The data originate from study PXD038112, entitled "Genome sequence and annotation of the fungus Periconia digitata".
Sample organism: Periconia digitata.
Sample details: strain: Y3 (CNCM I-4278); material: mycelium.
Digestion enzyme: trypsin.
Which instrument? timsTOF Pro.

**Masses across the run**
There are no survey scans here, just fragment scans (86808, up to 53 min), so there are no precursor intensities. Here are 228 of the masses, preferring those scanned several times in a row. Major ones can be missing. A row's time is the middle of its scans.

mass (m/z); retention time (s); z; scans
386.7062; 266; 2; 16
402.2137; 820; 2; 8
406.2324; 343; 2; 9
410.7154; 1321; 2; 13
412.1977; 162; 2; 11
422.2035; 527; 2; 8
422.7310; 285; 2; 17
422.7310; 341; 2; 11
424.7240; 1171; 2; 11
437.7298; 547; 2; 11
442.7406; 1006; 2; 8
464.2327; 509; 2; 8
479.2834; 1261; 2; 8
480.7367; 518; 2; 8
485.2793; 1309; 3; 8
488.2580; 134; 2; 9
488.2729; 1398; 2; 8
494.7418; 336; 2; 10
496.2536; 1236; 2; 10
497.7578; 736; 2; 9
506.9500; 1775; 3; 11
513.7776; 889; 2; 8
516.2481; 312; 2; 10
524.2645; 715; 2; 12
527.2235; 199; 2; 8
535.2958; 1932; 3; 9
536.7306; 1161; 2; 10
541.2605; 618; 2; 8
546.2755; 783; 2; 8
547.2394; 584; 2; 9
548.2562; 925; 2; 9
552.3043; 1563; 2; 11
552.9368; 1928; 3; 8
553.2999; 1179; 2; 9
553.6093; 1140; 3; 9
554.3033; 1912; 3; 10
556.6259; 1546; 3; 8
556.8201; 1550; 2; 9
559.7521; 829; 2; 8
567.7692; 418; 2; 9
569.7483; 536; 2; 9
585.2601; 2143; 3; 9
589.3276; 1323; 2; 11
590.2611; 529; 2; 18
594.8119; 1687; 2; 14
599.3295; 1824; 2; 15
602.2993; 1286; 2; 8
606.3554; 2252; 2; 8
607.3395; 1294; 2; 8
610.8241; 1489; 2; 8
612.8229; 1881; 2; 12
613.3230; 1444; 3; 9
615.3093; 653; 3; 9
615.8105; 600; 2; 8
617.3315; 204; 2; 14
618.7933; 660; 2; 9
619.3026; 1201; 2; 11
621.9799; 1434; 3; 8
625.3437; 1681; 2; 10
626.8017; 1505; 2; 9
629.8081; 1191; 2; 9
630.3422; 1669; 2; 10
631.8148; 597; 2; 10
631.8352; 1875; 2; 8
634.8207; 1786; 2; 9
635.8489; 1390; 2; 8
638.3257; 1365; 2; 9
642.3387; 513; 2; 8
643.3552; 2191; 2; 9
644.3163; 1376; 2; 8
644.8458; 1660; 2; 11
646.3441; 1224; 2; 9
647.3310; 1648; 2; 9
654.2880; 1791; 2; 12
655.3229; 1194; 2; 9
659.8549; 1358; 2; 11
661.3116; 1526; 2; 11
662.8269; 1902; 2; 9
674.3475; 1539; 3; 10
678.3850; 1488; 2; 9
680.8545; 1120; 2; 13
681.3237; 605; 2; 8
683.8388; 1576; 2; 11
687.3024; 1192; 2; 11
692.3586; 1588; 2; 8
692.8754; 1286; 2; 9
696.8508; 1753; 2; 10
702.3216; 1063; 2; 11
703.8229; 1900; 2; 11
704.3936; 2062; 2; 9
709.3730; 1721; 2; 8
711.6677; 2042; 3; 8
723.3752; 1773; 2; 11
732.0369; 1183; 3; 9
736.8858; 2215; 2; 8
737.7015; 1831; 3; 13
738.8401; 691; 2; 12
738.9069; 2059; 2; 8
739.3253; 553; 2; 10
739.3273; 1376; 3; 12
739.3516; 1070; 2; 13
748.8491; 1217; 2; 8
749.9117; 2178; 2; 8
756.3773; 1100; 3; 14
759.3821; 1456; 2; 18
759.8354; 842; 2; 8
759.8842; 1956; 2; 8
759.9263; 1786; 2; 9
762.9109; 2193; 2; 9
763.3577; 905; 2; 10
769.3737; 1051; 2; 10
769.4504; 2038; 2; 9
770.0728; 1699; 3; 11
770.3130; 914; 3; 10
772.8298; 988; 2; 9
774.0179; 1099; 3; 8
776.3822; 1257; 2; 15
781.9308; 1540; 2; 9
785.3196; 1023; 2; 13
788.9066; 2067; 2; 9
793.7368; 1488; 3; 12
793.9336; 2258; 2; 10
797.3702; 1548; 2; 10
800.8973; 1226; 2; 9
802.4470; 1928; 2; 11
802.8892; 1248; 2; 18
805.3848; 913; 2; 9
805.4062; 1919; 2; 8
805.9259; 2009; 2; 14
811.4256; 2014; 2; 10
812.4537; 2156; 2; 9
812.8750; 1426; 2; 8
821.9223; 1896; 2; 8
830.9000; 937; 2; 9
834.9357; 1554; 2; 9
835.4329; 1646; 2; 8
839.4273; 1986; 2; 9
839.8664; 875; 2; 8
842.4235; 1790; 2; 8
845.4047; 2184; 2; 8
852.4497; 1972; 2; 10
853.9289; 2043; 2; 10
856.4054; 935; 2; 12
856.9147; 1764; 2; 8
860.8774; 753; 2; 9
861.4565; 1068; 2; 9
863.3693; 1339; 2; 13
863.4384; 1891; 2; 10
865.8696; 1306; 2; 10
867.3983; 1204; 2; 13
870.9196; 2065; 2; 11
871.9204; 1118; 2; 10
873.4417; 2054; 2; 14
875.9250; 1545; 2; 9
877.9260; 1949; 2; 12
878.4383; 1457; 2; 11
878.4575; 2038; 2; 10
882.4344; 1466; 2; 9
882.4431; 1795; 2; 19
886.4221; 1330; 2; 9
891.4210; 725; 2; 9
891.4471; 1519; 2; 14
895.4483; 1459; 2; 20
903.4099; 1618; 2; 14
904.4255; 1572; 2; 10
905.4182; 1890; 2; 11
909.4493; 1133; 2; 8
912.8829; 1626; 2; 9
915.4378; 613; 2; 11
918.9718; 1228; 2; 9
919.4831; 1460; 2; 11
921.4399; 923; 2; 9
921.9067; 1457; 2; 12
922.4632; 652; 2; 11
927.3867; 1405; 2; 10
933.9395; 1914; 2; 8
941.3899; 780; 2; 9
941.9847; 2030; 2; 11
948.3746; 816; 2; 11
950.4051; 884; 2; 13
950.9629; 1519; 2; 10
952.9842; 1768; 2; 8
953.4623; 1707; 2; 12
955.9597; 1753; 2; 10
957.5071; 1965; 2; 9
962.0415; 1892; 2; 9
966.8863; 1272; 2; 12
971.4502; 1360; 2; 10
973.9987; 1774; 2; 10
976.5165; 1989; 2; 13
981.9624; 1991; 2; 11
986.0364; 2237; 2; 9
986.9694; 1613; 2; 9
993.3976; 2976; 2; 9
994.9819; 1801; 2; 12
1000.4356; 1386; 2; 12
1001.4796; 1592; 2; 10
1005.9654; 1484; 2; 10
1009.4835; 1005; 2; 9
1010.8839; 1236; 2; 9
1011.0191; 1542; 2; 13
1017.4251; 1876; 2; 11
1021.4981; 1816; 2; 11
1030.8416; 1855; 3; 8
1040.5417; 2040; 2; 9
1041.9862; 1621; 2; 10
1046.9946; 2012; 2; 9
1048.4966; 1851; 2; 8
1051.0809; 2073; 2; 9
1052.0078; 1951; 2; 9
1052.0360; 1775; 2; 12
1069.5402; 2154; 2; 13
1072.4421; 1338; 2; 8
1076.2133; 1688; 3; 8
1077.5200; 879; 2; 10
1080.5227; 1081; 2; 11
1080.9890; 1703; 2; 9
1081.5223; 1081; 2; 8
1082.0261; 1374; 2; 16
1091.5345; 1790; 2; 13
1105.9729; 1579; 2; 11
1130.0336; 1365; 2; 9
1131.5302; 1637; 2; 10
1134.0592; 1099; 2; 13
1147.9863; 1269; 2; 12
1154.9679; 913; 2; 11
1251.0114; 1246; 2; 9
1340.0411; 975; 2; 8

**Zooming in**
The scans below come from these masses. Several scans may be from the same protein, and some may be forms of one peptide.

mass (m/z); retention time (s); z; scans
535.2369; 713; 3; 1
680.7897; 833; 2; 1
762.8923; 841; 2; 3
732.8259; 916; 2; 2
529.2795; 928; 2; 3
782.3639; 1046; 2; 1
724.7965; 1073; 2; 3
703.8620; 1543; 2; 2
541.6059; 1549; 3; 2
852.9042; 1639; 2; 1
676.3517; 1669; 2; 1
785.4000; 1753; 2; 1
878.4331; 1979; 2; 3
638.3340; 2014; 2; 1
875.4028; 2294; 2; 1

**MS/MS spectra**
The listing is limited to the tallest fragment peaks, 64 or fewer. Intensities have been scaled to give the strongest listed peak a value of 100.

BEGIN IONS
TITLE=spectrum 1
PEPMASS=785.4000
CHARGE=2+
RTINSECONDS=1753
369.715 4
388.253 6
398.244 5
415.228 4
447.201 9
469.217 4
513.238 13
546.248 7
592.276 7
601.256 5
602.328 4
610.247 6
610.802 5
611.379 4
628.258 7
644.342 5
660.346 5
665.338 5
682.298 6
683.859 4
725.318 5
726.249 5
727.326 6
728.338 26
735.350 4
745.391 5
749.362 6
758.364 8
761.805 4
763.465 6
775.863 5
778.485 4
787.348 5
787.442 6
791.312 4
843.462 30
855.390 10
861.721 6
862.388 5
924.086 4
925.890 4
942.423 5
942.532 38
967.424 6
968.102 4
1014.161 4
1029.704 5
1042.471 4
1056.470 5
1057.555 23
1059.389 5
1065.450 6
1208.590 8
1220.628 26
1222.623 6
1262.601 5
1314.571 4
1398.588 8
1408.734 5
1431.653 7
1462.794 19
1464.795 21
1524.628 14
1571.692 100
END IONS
Proposed sequence: YSVYDVGNNAVGLAK
ID confidence: probable, 90%
Explained peaks: y(10) 942.53, y(9) 843.46, y(12) 1220.63, y(11) 1057.56, b(4) 513.24, b(5) 628.26, y(4) 388.25, b(5)-H2O 610.25, b(6) 727.33, b(10)-H2O 1065.45, y(13) 2+ 660.35

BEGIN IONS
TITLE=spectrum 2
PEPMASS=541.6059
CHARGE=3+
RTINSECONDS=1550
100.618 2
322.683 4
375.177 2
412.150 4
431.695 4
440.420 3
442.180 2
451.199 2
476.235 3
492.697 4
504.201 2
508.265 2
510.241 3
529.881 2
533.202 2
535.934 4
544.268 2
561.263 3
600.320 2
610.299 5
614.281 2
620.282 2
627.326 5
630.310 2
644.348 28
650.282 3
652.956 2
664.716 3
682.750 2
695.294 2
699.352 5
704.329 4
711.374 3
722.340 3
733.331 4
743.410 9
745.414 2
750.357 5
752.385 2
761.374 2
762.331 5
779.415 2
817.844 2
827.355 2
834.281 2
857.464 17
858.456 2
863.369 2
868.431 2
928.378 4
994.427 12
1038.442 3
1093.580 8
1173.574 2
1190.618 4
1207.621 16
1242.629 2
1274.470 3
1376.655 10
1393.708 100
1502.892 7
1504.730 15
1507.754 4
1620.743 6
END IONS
Proposed sequence: TQWNVHNVPC[Carbamidomethyl]LVR
ID confidence: secure, 99%
Explained peaks: y(11) 1393.71, y(5) 644.35, y(7) 857.46, y(10) 1207.62, y(12)-NH3 1504.73, y(11)-NH3 1376.66, y(6) 743.41, y(9) 1093.58, y(5)-NH3 627.33, y(5) 2+ 322.68, b(7)-H2O 2+ 431.70, y(10)-NH3 1190.62, prec-NH3 3+ 535.93, b(7)-NH3 863.37, y(12) 2+ 761.37, b(6)-NH3 2+ 375.18

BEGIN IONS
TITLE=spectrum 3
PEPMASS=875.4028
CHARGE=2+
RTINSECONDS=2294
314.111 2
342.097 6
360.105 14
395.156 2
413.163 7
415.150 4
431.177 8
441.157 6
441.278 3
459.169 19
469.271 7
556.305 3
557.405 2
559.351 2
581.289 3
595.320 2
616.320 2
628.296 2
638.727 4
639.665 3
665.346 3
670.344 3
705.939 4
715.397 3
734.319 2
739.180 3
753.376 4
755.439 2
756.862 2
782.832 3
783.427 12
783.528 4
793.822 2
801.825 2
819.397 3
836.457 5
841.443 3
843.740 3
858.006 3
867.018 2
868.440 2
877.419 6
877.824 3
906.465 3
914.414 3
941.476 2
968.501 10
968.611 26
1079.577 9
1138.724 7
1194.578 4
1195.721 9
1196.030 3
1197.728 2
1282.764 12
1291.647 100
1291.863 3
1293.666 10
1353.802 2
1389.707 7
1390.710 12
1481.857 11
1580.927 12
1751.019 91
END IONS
Proposed sequence: EDDVPDPFFEDVVVK
ID confidence: probable, 90%
Explained peaks: y(11) 1291.65, b(4) 459.17, b(3) 360.11, y(12) 1390.71, y(9) 1079.58, a(4) 431.18, b(3)-H2O 342.10, b(4)-H2O 441.16, y(13) 2+ 753.38, y(10) 1194.58, y(5) 559.35
Probable second peptide in the scan: AVVAGASGGIGQPLSLLLK/2 at m/z 876.02, with b(6) 469.27, b(7) 556.31, b(9) 670.34, b(10) 783.43, y(7) 783.53, y(9) 968.61, y(13) 1282.76, y(14) 1353.80, y(16) 1481.86, y(17) 1580.93

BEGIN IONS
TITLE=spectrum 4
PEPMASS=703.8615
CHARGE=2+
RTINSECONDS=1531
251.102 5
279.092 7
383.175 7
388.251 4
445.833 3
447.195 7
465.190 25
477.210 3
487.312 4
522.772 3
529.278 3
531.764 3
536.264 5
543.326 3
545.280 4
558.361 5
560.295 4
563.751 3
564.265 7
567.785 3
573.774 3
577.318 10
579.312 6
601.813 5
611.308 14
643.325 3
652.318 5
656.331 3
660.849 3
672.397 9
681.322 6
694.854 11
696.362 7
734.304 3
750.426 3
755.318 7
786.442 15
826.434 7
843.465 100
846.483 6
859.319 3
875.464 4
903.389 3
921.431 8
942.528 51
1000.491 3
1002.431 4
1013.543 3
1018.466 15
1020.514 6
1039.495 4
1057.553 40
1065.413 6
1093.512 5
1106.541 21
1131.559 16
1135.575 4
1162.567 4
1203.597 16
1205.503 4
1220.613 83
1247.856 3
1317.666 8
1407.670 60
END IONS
Against scan 1, this peptide measures about 163.08 Da lighter. Recurring here: scan 1's y(4), y(9), y(10), y(11) and y(12). Moved by the same mass: that scan's b(5) to 465.19 (b(4) here).
Proposed sequence: SVYDVGNNAVGLAK
ID confidence: secure, 99%
Explained peaks: y(9) 843.47, y(12) 1220.61, y(10) 942.53, y(11) 1057.55, b(4) 465.19, y(12)-NH3 1203.60, y(8) 786.44, prec-H2O 2+ 694.85, y(7) 672.40, b(5) 564.27, b(4)-H2O 447.20, y(9)-NH3 826.43, a(5) 536.26, y(6) 558.36, y(12)-H2O 2+ 601.81, b(10)-NH3 1002.43, y(5) 487.31, y(4) 388.25, b(9)-NH3 903.39, y(11) 2+ 529.28

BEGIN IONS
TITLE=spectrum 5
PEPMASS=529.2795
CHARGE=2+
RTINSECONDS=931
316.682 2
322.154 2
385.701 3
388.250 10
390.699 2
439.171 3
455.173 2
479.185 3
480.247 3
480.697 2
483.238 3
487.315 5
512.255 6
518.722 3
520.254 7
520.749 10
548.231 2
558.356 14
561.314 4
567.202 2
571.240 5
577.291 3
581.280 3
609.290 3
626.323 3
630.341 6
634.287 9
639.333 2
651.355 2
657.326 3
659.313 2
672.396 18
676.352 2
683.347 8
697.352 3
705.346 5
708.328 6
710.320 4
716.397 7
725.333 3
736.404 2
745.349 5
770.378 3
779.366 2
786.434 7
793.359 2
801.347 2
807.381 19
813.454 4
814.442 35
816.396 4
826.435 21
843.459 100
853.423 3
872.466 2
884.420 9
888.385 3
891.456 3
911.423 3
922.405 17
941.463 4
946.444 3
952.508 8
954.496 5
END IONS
Compared with scan 4, this peptide measures about 349.16 Da lighter. Recurring here: scan 4's y(4), y(5), y(6), y(7), y(8) and y(9).
Proposed sequence: DVGNNAVGLAK
ID confidence: secure, 99%
Explained peaks: y(9) 843.46, y(9)-NH3 826.44, y(7) 672.40, y(6) 558.36, y(4) 388.25, y(8) 786.43, y(5) 487.32, b(6) 571.24

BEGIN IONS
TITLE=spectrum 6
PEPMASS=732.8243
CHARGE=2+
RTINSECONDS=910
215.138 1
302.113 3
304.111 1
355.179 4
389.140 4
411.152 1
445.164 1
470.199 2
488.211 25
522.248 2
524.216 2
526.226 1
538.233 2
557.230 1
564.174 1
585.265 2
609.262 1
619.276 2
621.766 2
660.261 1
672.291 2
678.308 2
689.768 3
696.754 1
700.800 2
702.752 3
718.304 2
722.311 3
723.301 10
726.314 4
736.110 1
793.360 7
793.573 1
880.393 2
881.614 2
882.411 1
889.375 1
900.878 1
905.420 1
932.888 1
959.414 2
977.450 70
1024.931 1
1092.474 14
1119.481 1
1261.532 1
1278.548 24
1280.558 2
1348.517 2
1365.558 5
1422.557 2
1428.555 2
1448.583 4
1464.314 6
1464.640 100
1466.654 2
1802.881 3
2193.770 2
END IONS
Proposed sequence: VSWDPSPSSSSSNK
ID confidence: probable, 90%
Explained peaks: prec 1464.64, y(10) 977.45, b(4) 488.21, y(12) 1278.55, y(11) 1092.47, y(8) 793.36, int SWD 389.14, b(3)-H2O 355.18, int WD 302.11, b(4)-H2O 470.20, y(9) 880.39, y(7)-H2O 678.31, b(6) 672.29, y(5) 522.25, b(5) 585.27, y(11)-NH3 2+ 538.23, y(12)-NH3 1261.53

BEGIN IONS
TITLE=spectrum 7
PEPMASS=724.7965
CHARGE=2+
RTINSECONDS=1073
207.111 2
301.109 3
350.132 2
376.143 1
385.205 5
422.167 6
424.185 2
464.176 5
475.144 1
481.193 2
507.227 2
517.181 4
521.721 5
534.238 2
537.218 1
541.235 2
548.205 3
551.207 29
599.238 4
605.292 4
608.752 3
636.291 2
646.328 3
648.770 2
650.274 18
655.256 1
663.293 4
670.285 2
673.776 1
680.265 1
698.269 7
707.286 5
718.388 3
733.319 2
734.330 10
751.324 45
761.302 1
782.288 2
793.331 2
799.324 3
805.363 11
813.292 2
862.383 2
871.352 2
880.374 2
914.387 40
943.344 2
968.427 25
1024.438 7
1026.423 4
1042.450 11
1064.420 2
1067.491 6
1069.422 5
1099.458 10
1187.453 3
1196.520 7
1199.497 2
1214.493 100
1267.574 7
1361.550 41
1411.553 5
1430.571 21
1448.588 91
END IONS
Proposed sequence: SFN[Deamidated]GQYTVEC[Carbamidomethyl]DK
ID confidence: secure, 99%
Explained peaks: y(10) 1214.49, prec 1448.59, y(6) 751.32, y(11) 1361.55, y(7) 914.39, y(4) 551.21, y(5) 650.27, y(8) 1042.45, y(9) 1099.46, b(6) 698.27, y(8)-H2O 1024.44, y(3) 422.17, int N[Deamidated]GQY 464.18, y(8) 2+ 521.72, y(10)-NH3 2+ 599.24, int N[Deamidated]GQ 301.11, b(10) 1187.45, b(7) 799.32, b(3) 350.13, b(8)-H2O 880.37, y(6)-H2O 733.32, a(2) 207.11, b(7)-NH3 782.29, y(9)-H2O 2+ 541.24, b(6)-H2O 680.27

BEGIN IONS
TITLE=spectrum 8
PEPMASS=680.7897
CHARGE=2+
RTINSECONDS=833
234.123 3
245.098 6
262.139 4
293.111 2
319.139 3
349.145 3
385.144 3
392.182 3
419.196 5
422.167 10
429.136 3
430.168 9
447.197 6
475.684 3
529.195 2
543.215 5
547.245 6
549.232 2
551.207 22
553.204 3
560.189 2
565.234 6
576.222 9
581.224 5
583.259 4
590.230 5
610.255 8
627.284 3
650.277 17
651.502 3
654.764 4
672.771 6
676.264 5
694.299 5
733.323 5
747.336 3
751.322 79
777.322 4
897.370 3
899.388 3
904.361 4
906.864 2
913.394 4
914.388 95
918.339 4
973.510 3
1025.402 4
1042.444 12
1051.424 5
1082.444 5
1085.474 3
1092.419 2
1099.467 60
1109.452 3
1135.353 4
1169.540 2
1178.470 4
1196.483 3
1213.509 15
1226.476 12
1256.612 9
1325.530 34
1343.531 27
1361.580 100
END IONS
Against scan 7, this peptide measures about 88.01 Da lighter. Shared peaks include scan 7's y(3), y(4), y(5), y(6), y(7), y(8) and y(9). Moved by the same mass: that scan's b(6) to 610.26 (b(5) here).
Proposed sequence: FNGQYTVEC[Carbamidomethyl]DK
ID confidence: secure, 99%
Explained peaks: y(7) 914.39, y(6) 751.32, y(9) 1099.47, y(4) 551.21, y(5) 650.28, y(10) 1213.51, y(8) 1042.44, y(3) 422.17, b(4)-NH3 430.17, b(5) 610.26, b(4) 447.20, y(9)-NH3 1082.44, y(6)-H2O 733.32, y(2) 262.14, y(8)-NH3 1025.40, b(3) 319.14, a(2) 234.12, y(7)-NH3 897.37

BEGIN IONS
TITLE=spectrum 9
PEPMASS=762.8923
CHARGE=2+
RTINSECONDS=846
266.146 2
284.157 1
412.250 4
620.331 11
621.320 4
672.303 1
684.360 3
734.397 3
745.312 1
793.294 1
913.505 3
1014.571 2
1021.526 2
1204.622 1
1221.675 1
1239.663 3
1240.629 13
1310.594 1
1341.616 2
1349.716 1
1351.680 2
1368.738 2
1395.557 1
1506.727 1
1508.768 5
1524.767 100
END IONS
Proposed sequence: no peptide assigned

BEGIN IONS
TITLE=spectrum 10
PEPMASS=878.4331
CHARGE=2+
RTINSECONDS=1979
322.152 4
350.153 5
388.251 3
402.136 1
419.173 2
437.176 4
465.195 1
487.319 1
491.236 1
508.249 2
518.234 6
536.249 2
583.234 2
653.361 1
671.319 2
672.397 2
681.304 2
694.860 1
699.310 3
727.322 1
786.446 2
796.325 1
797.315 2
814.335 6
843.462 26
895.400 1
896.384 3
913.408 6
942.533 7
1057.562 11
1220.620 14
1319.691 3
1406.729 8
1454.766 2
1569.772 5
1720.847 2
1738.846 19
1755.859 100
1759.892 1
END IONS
Compared with scan 1, this peptide measures about 186.07 Da heavier. Shared peaks include that scan's y(4), y(9), y(10), y(11) and y(12). Shifted by that mass: scan 1's b(4) to 699.31 (b(5) here), b(5) to 814.34 (b(6) here), b(6) to 913.41 (b(7) here).
Proposed sequence: WYSVYDVGNNAVGLAK
ID confidence: secure, 99%
Explained peaks: prec 1755.86, y(9) 843.46, y(12) 1220.62, y(11) 1057.56, y(14) 1406.73, y(10) 942.53, b(4)-H2O 518.23, b(7) 913.41, b(6) 814.34, y(15) 1569.77, b(2) 350.15, b(3) 437.18, a(2) 322.15, y(13) 1319.69, y(4) 388.25, b(5) 699.31, b(5)-H2O 681.30, b(3)-H2O 419.17, b(4) 536.25, y(7) 672.40, a(4) 508.25, y(8) 786.45, a(5) 671.32, y(14)-H2O 2+ 694.86, int SVYD 465.20, y(5) 487.32, b(7)-H2O 895.40, b(6)-H2O 796.33

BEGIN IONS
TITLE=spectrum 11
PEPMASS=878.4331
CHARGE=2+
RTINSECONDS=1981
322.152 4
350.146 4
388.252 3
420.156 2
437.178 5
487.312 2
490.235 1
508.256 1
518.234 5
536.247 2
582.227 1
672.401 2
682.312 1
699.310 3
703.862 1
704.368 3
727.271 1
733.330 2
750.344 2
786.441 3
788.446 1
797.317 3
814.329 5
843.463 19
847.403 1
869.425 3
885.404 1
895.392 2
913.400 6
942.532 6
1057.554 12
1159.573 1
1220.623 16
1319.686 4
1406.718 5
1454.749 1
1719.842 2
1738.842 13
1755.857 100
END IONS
The same precursor as scan 10 and at about the same time. The peaks in common include that scan's y(7), y(8), y(9), y(10), y(11), y(12), y(13) and y(14).
Proposed sequence: WYSVYDVGNNAVGLAK
ID confidence: secure, 99%
Explained peaks: prec 1755.86, y(9) 843.46, y(12) 1220.62, y(11) 1057.55, b(7) 913.40, y(10) 942.53, y(14) 1406.72, b(3) 437.18, b(4)-H2O 518.23, b(6) 814.33, a(2) 322.15, y(13) 1319.69, b(2) 350.15, y(4) 388.25, y(8) 786.44, prec-H2O 2+ 869.43, b(5) 699.31, b(7)-H2O 895.39, y(7) 672.40, b(4) 536.25, a(7) 885.40, y(14) 2+ 703.86

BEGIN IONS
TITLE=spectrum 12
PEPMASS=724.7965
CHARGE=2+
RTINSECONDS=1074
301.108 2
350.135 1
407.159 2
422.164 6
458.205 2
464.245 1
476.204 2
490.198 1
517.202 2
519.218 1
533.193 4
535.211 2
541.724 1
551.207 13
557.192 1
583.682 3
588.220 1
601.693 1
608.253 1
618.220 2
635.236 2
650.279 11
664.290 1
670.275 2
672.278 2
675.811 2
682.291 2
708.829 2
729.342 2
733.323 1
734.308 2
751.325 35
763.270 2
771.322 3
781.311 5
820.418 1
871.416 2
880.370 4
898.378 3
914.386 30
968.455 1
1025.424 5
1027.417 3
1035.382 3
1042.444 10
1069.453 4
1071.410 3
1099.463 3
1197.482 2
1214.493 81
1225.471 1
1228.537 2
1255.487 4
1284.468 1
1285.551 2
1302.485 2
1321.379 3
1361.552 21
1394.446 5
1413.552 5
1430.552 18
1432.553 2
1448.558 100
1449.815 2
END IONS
The same precursor as scan 7 and at about the same time. Shared peaks include scan 7's y(4), y(5), y(6), y(7), y(8), y(9), y(10) and y(11).
Proposed sequence: SFN[Deamidated]GQYTVEC[Carbamidomethyl]DK
ID confidence: secure, 99%
Explained peaks: y(10) 1214.49, y(6) 751.33, y(7) 914.39, y(11) 1361.55, y(4) 551.21, y(5) 650.28, y(8) 1042.44, y(3) 422.16, b(7)-H2O 781.31, y(8)-NH3 1025.42, y(4)-H2O 533.19, b(8)-H2O 880.37, y(9) 1099.46, b(9) 1027.42, b(8) 898.38, b(4) 407.16, y(10)-NH3 1197.48, y(11)-H2O 2+ 672.28, y(6)-NH3 734.31, b(5)-H2O 517.20, b(5) 535.21, b(11) 1302.49, b(3) 350.14, b(11)-H2O 1284.47, y(6)-H2O 733.32, y(9)-NH3 2+ 541.72

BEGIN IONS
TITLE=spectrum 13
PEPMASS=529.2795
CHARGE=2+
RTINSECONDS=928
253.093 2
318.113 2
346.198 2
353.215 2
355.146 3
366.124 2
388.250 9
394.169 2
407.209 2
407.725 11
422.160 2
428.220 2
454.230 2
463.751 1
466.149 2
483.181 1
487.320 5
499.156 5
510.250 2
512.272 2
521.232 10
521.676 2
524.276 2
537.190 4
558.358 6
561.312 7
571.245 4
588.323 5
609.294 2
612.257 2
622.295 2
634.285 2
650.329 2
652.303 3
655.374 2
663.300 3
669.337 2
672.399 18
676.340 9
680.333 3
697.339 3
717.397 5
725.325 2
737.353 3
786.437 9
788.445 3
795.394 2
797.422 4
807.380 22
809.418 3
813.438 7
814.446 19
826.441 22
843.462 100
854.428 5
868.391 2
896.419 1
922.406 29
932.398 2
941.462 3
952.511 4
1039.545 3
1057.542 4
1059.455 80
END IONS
The same precursor as scan 5 and at about the same time. Shared peaks include that scan's b(6), y(4), y(5), y(6), y(7), y(8) and y(9).
Proposed sequence: DVGNNAVGLAK
ID confidence: secure, 99%
Explained peaks: y(9) 843.46, y(9)-NH3 826.44, y(7) 672.40, y(8) 786.44, y(4) 388.25, y(6) 558.36, y(5) 487.32, b(6) 571.25, b(7)-H2O 652.30, y(7)-NH3 655.37, b(5)-NH3 483.18

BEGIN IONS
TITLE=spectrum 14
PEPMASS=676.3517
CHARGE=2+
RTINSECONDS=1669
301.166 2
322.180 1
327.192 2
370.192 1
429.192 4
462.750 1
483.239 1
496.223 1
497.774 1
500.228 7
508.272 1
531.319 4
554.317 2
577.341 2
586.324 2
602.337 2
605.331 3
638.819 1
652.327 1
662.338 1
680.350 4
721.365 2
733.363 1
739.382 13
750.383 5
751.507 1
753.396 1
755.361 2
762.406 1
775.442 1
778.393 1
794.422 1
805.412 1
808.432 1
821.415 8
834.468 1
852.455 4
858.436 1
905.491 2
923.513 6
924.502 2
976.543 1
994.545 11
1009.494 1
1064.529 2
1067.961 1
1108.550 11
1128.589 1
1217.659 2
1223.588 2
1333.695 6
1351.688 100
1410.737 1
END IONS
Proposed sequence: DEIAAIHAWTPK
ID confidence: secure, 99%
Explained peaks: prec 1351.69, y(6) 739.38, b(10) 1108.55, y(9) 994.55, b(8) 821.42, b(5) 500.23, y(8) 923.51, b(7) 750.38, b(4) 429.19, y(6)-H2O 721.37, y(5) 602.34, y(10) 2+ 554.32, y(8)-H2O 905.49, y(6) 2+ 370.19, y(9) 2+ 497.77, y(9)-H2O 976.54, y(7)-H2O 834.47

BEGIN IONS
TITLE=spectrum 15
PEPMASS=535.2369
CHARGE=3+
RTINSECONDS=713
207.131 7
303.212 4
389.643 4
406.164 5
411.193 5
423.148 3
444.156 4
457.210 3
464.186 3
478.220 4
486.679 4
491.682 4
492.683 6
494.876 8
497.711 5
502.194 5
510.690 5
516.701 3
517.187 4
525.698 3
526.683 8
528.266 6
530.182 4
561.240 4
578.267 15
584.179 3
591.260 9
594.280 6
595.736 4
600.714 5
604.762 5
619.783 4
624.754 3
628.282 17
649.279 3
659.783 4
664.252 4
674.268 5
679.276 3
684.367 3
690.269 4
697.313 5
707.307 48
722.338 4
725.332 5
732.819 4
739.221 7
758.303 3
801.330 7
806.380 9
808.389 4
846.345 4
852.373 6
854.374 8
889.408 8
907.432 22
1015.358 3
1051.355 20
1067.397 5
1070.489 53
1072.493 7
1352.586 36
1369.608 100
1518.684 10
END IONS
Proposed sequence: SFNGQYTVEC[Carbamidomethyl]DKR
ID confidence: secure, 99%
Explained peaks: y(11) 1369.61, y(8) 1070.49, y(5) 707.31, y(11)-NH3 1352.59, y(7) 907.43, y(10) 2+ 628.28, y(4) 578.27, y(6) 806.38, y(9)-NH3 2+ 591.26, y(7)-H2O 889.41, b(4) 406.16, y(4)-NH3 561.24, y(2) 303.21, y(10)-NH3 2+ 619.78, y(11) 3+ 457.21, b(6)-H2O 679.28

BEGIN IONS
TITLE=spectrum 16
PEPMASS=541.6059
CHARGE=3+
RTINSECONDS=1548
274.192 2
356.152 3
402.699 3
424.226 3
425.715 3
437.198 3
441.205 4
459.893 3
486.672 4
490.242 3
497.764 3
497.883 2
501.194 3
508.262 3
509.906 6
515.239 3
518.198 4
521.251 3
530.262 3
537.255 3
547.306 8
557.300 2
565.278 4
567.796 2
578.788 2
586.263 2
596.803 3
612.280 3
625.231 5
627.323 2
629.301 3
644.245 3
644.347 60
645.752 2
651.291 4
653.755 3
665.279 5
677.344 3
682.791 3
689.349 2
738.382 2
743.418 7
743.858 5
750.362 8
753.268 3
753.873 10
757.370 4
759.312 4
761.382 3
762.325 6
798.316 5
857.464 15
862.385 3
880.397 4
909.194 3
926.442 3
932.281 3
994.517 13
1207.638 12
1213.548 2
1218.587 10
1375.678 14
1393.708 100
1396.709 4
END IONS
Same precursor as scan 2 and at about the same time. The peaks in common include scan 2's y(5), y(6), y(7), y(10), y(11) and y(12) 2+.
Proposed sequence: TQWNVHNVPC[Carbamidomethyl]LVR
ID confidence: secure, 99%
Explained peaks: y(11) 1393.71, y(5) 644.35, y(7) 857.46, y(8) 994.52, y(10) 1207.64, y(4) 547.31, y(6) 743.42, b(7) 880.40, b(9)-NH3 2+ 530.26, int WNVH 537.26, b(5)-NH3 612.28, y(12) 2+ 761.38, y(8) 2+ 497.76, b(7)-H2O 862.39, b(5) 629.30, b(8) 2+ 490.24, y(2) 274.19, y(5)-NH3 627.32

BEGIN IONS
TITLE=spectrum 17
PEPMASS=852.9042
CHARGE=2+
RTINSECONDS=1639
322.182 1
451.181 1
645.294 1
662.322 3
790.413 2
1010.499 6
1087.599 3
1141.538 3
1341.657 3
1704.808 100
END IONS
Proposed sequence: AYESIMGYKPQDFR
ID confidence: secure, 99%
Explained peaks: y(8) 1010.50, y(11) 1341.66, y(9) 1141.54, y(5) 662.32, y(6) 790.41, y(5)-NH3 645.29, b(4) 451.18, y(2) 322.18

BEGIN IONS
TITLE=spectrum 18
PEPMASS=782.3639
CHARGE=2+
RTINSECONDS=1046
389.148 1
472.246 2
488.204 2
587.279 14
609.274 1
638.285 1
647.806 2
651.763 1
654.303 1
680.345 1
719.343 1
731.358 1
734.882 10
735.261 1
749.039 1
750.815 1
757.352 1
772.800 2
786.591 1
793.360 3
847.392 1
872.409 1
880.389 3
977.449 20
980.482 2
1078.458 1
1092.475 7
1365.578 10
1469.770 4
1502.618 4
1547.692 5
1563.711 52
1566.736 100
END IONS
Against scan 6, this peptide measures about 99.08 Da heavier. The peaks in common include that scan's y(8), y(9), y(10) and y(11). Shifted by that mass: scan 6's b(4) to 587.28 (b(5) here).
Proposed sequence: VVSWDPSPSSSSSNK
ID confidence: probable, 90%
Explained peaks: prec 1563.71, y(10) 977.45, b(5) 587.28, y(13) 1365.58, y(11) 1092.48, y(9) 880.39, y(8) 793.36, b(4) 472.25, y(6) 609.27

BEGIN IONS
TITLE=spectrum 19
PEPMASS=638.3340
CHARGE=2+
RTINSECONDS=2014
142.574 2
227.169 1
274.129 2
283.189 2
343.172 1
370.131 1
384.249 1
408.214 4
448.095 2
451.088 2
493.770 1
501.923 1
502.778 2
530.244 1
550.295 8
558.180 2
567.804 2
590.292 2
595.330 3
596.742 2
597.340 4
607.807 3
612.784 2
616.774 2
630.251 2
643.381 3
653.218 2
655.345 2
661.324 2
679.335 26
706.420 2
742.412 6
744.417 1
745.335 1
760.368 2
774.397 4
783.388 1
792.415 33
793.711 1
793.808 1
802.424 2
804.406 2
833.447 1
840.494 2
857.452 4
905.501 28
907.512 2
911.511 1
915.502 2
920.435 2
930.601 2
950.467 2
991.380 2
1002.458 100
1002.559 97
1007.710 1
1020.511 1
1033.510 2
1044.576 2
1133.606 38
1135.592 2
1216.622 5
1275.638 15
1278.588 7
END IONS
Proposed sequence: AAMPIIEAAFNK
ID confidence: secure, 99%
Explained peaks: y(9) 1002.56, y(10) 1133.61, y(7) 792.42, y(8) 905.50, y(6) 679.34, y(5) 550.30, b(6) 597.34, y(7)-H2O 774.40, y(3) 408.21, y(6)-H2O 661.32

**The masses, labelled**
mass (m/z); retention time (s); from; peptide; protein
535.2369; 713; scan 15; SFNGQYTVEC[Carbamidomethyl]DKR; Peptidase A1 domain-containing protein (A0A9W4UGL7)
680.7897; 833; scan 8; FNGQYTVEC[Carbamidomethyl]DK; Peptidase A1 domain-containing protein (A0A9W4UGL7)
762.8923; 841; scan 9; no label; -
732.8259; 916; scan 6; VSWDPSPSSSSSNK; Transthyretin/hydroxyisourate hydrolase domain-containing protein (A0A9W4UH27)
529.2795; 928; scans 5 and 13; DVGNNAVGLAK; Peptidase A1 domain-containing protein (A0A9W4UGL7)
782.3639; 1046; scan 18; VVSWDPSPSSSSSNK; Transthyretin/hydroxyisourate hydrolase domain-containing protein (A0A9W4UH27)
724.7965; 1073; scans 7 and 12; SFN[Deamidated]GQYTVEC[Carbamidomethyl]DK; Peptidase A1 domain-containing protein (A0A9W4UGL7)
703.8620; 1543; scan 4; SVYDVGNNAVGLAK; Peptidase A1 domain-containing protein (A0A9W4UGL7)
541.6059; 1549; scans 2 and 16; TQWNVHNVPC[Carbamidomethyl]LVR; Thioredoxin domain-containing protein (A0A9W4UAU7)
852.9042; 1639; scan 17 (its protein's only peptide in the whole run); AYESIMGYKPQDFR; Elongation of fatty acids protein (A0A9W4U738) (rests on one peptide)
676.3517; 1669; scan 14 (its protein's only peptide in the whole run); DEIAAIHAWTPK; Bola-like protein (A0A9W4XK70) (rests on one peptide)
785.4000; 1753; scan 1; YSVYDVGNNAVGLAK; Peptidase A1 domain-containing protein (A0A9W4UGL7)
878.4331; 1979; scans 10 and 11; WYSVYDVGNNAVGLAK; Peptidase A1 domain-containing protein (A0A9W4UGL7)
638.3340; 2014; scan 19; AAMPIIEAAFNK; Thioredoxin domain-containing protein (A0A9W4UAU7)
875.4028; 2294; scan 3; EDDVPDPFFEDVVVK; Transthyretin/hydroxyisourate hydrolase domain-containing protein (A0A9W4UH27)

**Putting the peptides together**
- Scans 1, 4, 5, 7, 8, 10, 11, 12, 13 and 15: 7 peptides of Peptidase A1 domain-containing protein (PDIGIT_LOCUS8039, A0A9W4UGL7). These scans cover residues 261-273 and 330-345 of its 347 residues.
- Scans 2, 16 and 19: 2 peptides of Thioredoxin domain-containing protein (PDIGIT_LOCUS3899, A0A9W4UAU7). These scans cover residues 48-59 and 87-99 of its 132 residues.
- Scans 3, 6 and 18: 3 peptides of Transthyretin/hydroxyisourate hydrolase domain-containing protein (PDIGIT_LOCUS7222, A0A9W4UH27). These scans cover residues 272-286 and 337-351 of its 382 residues.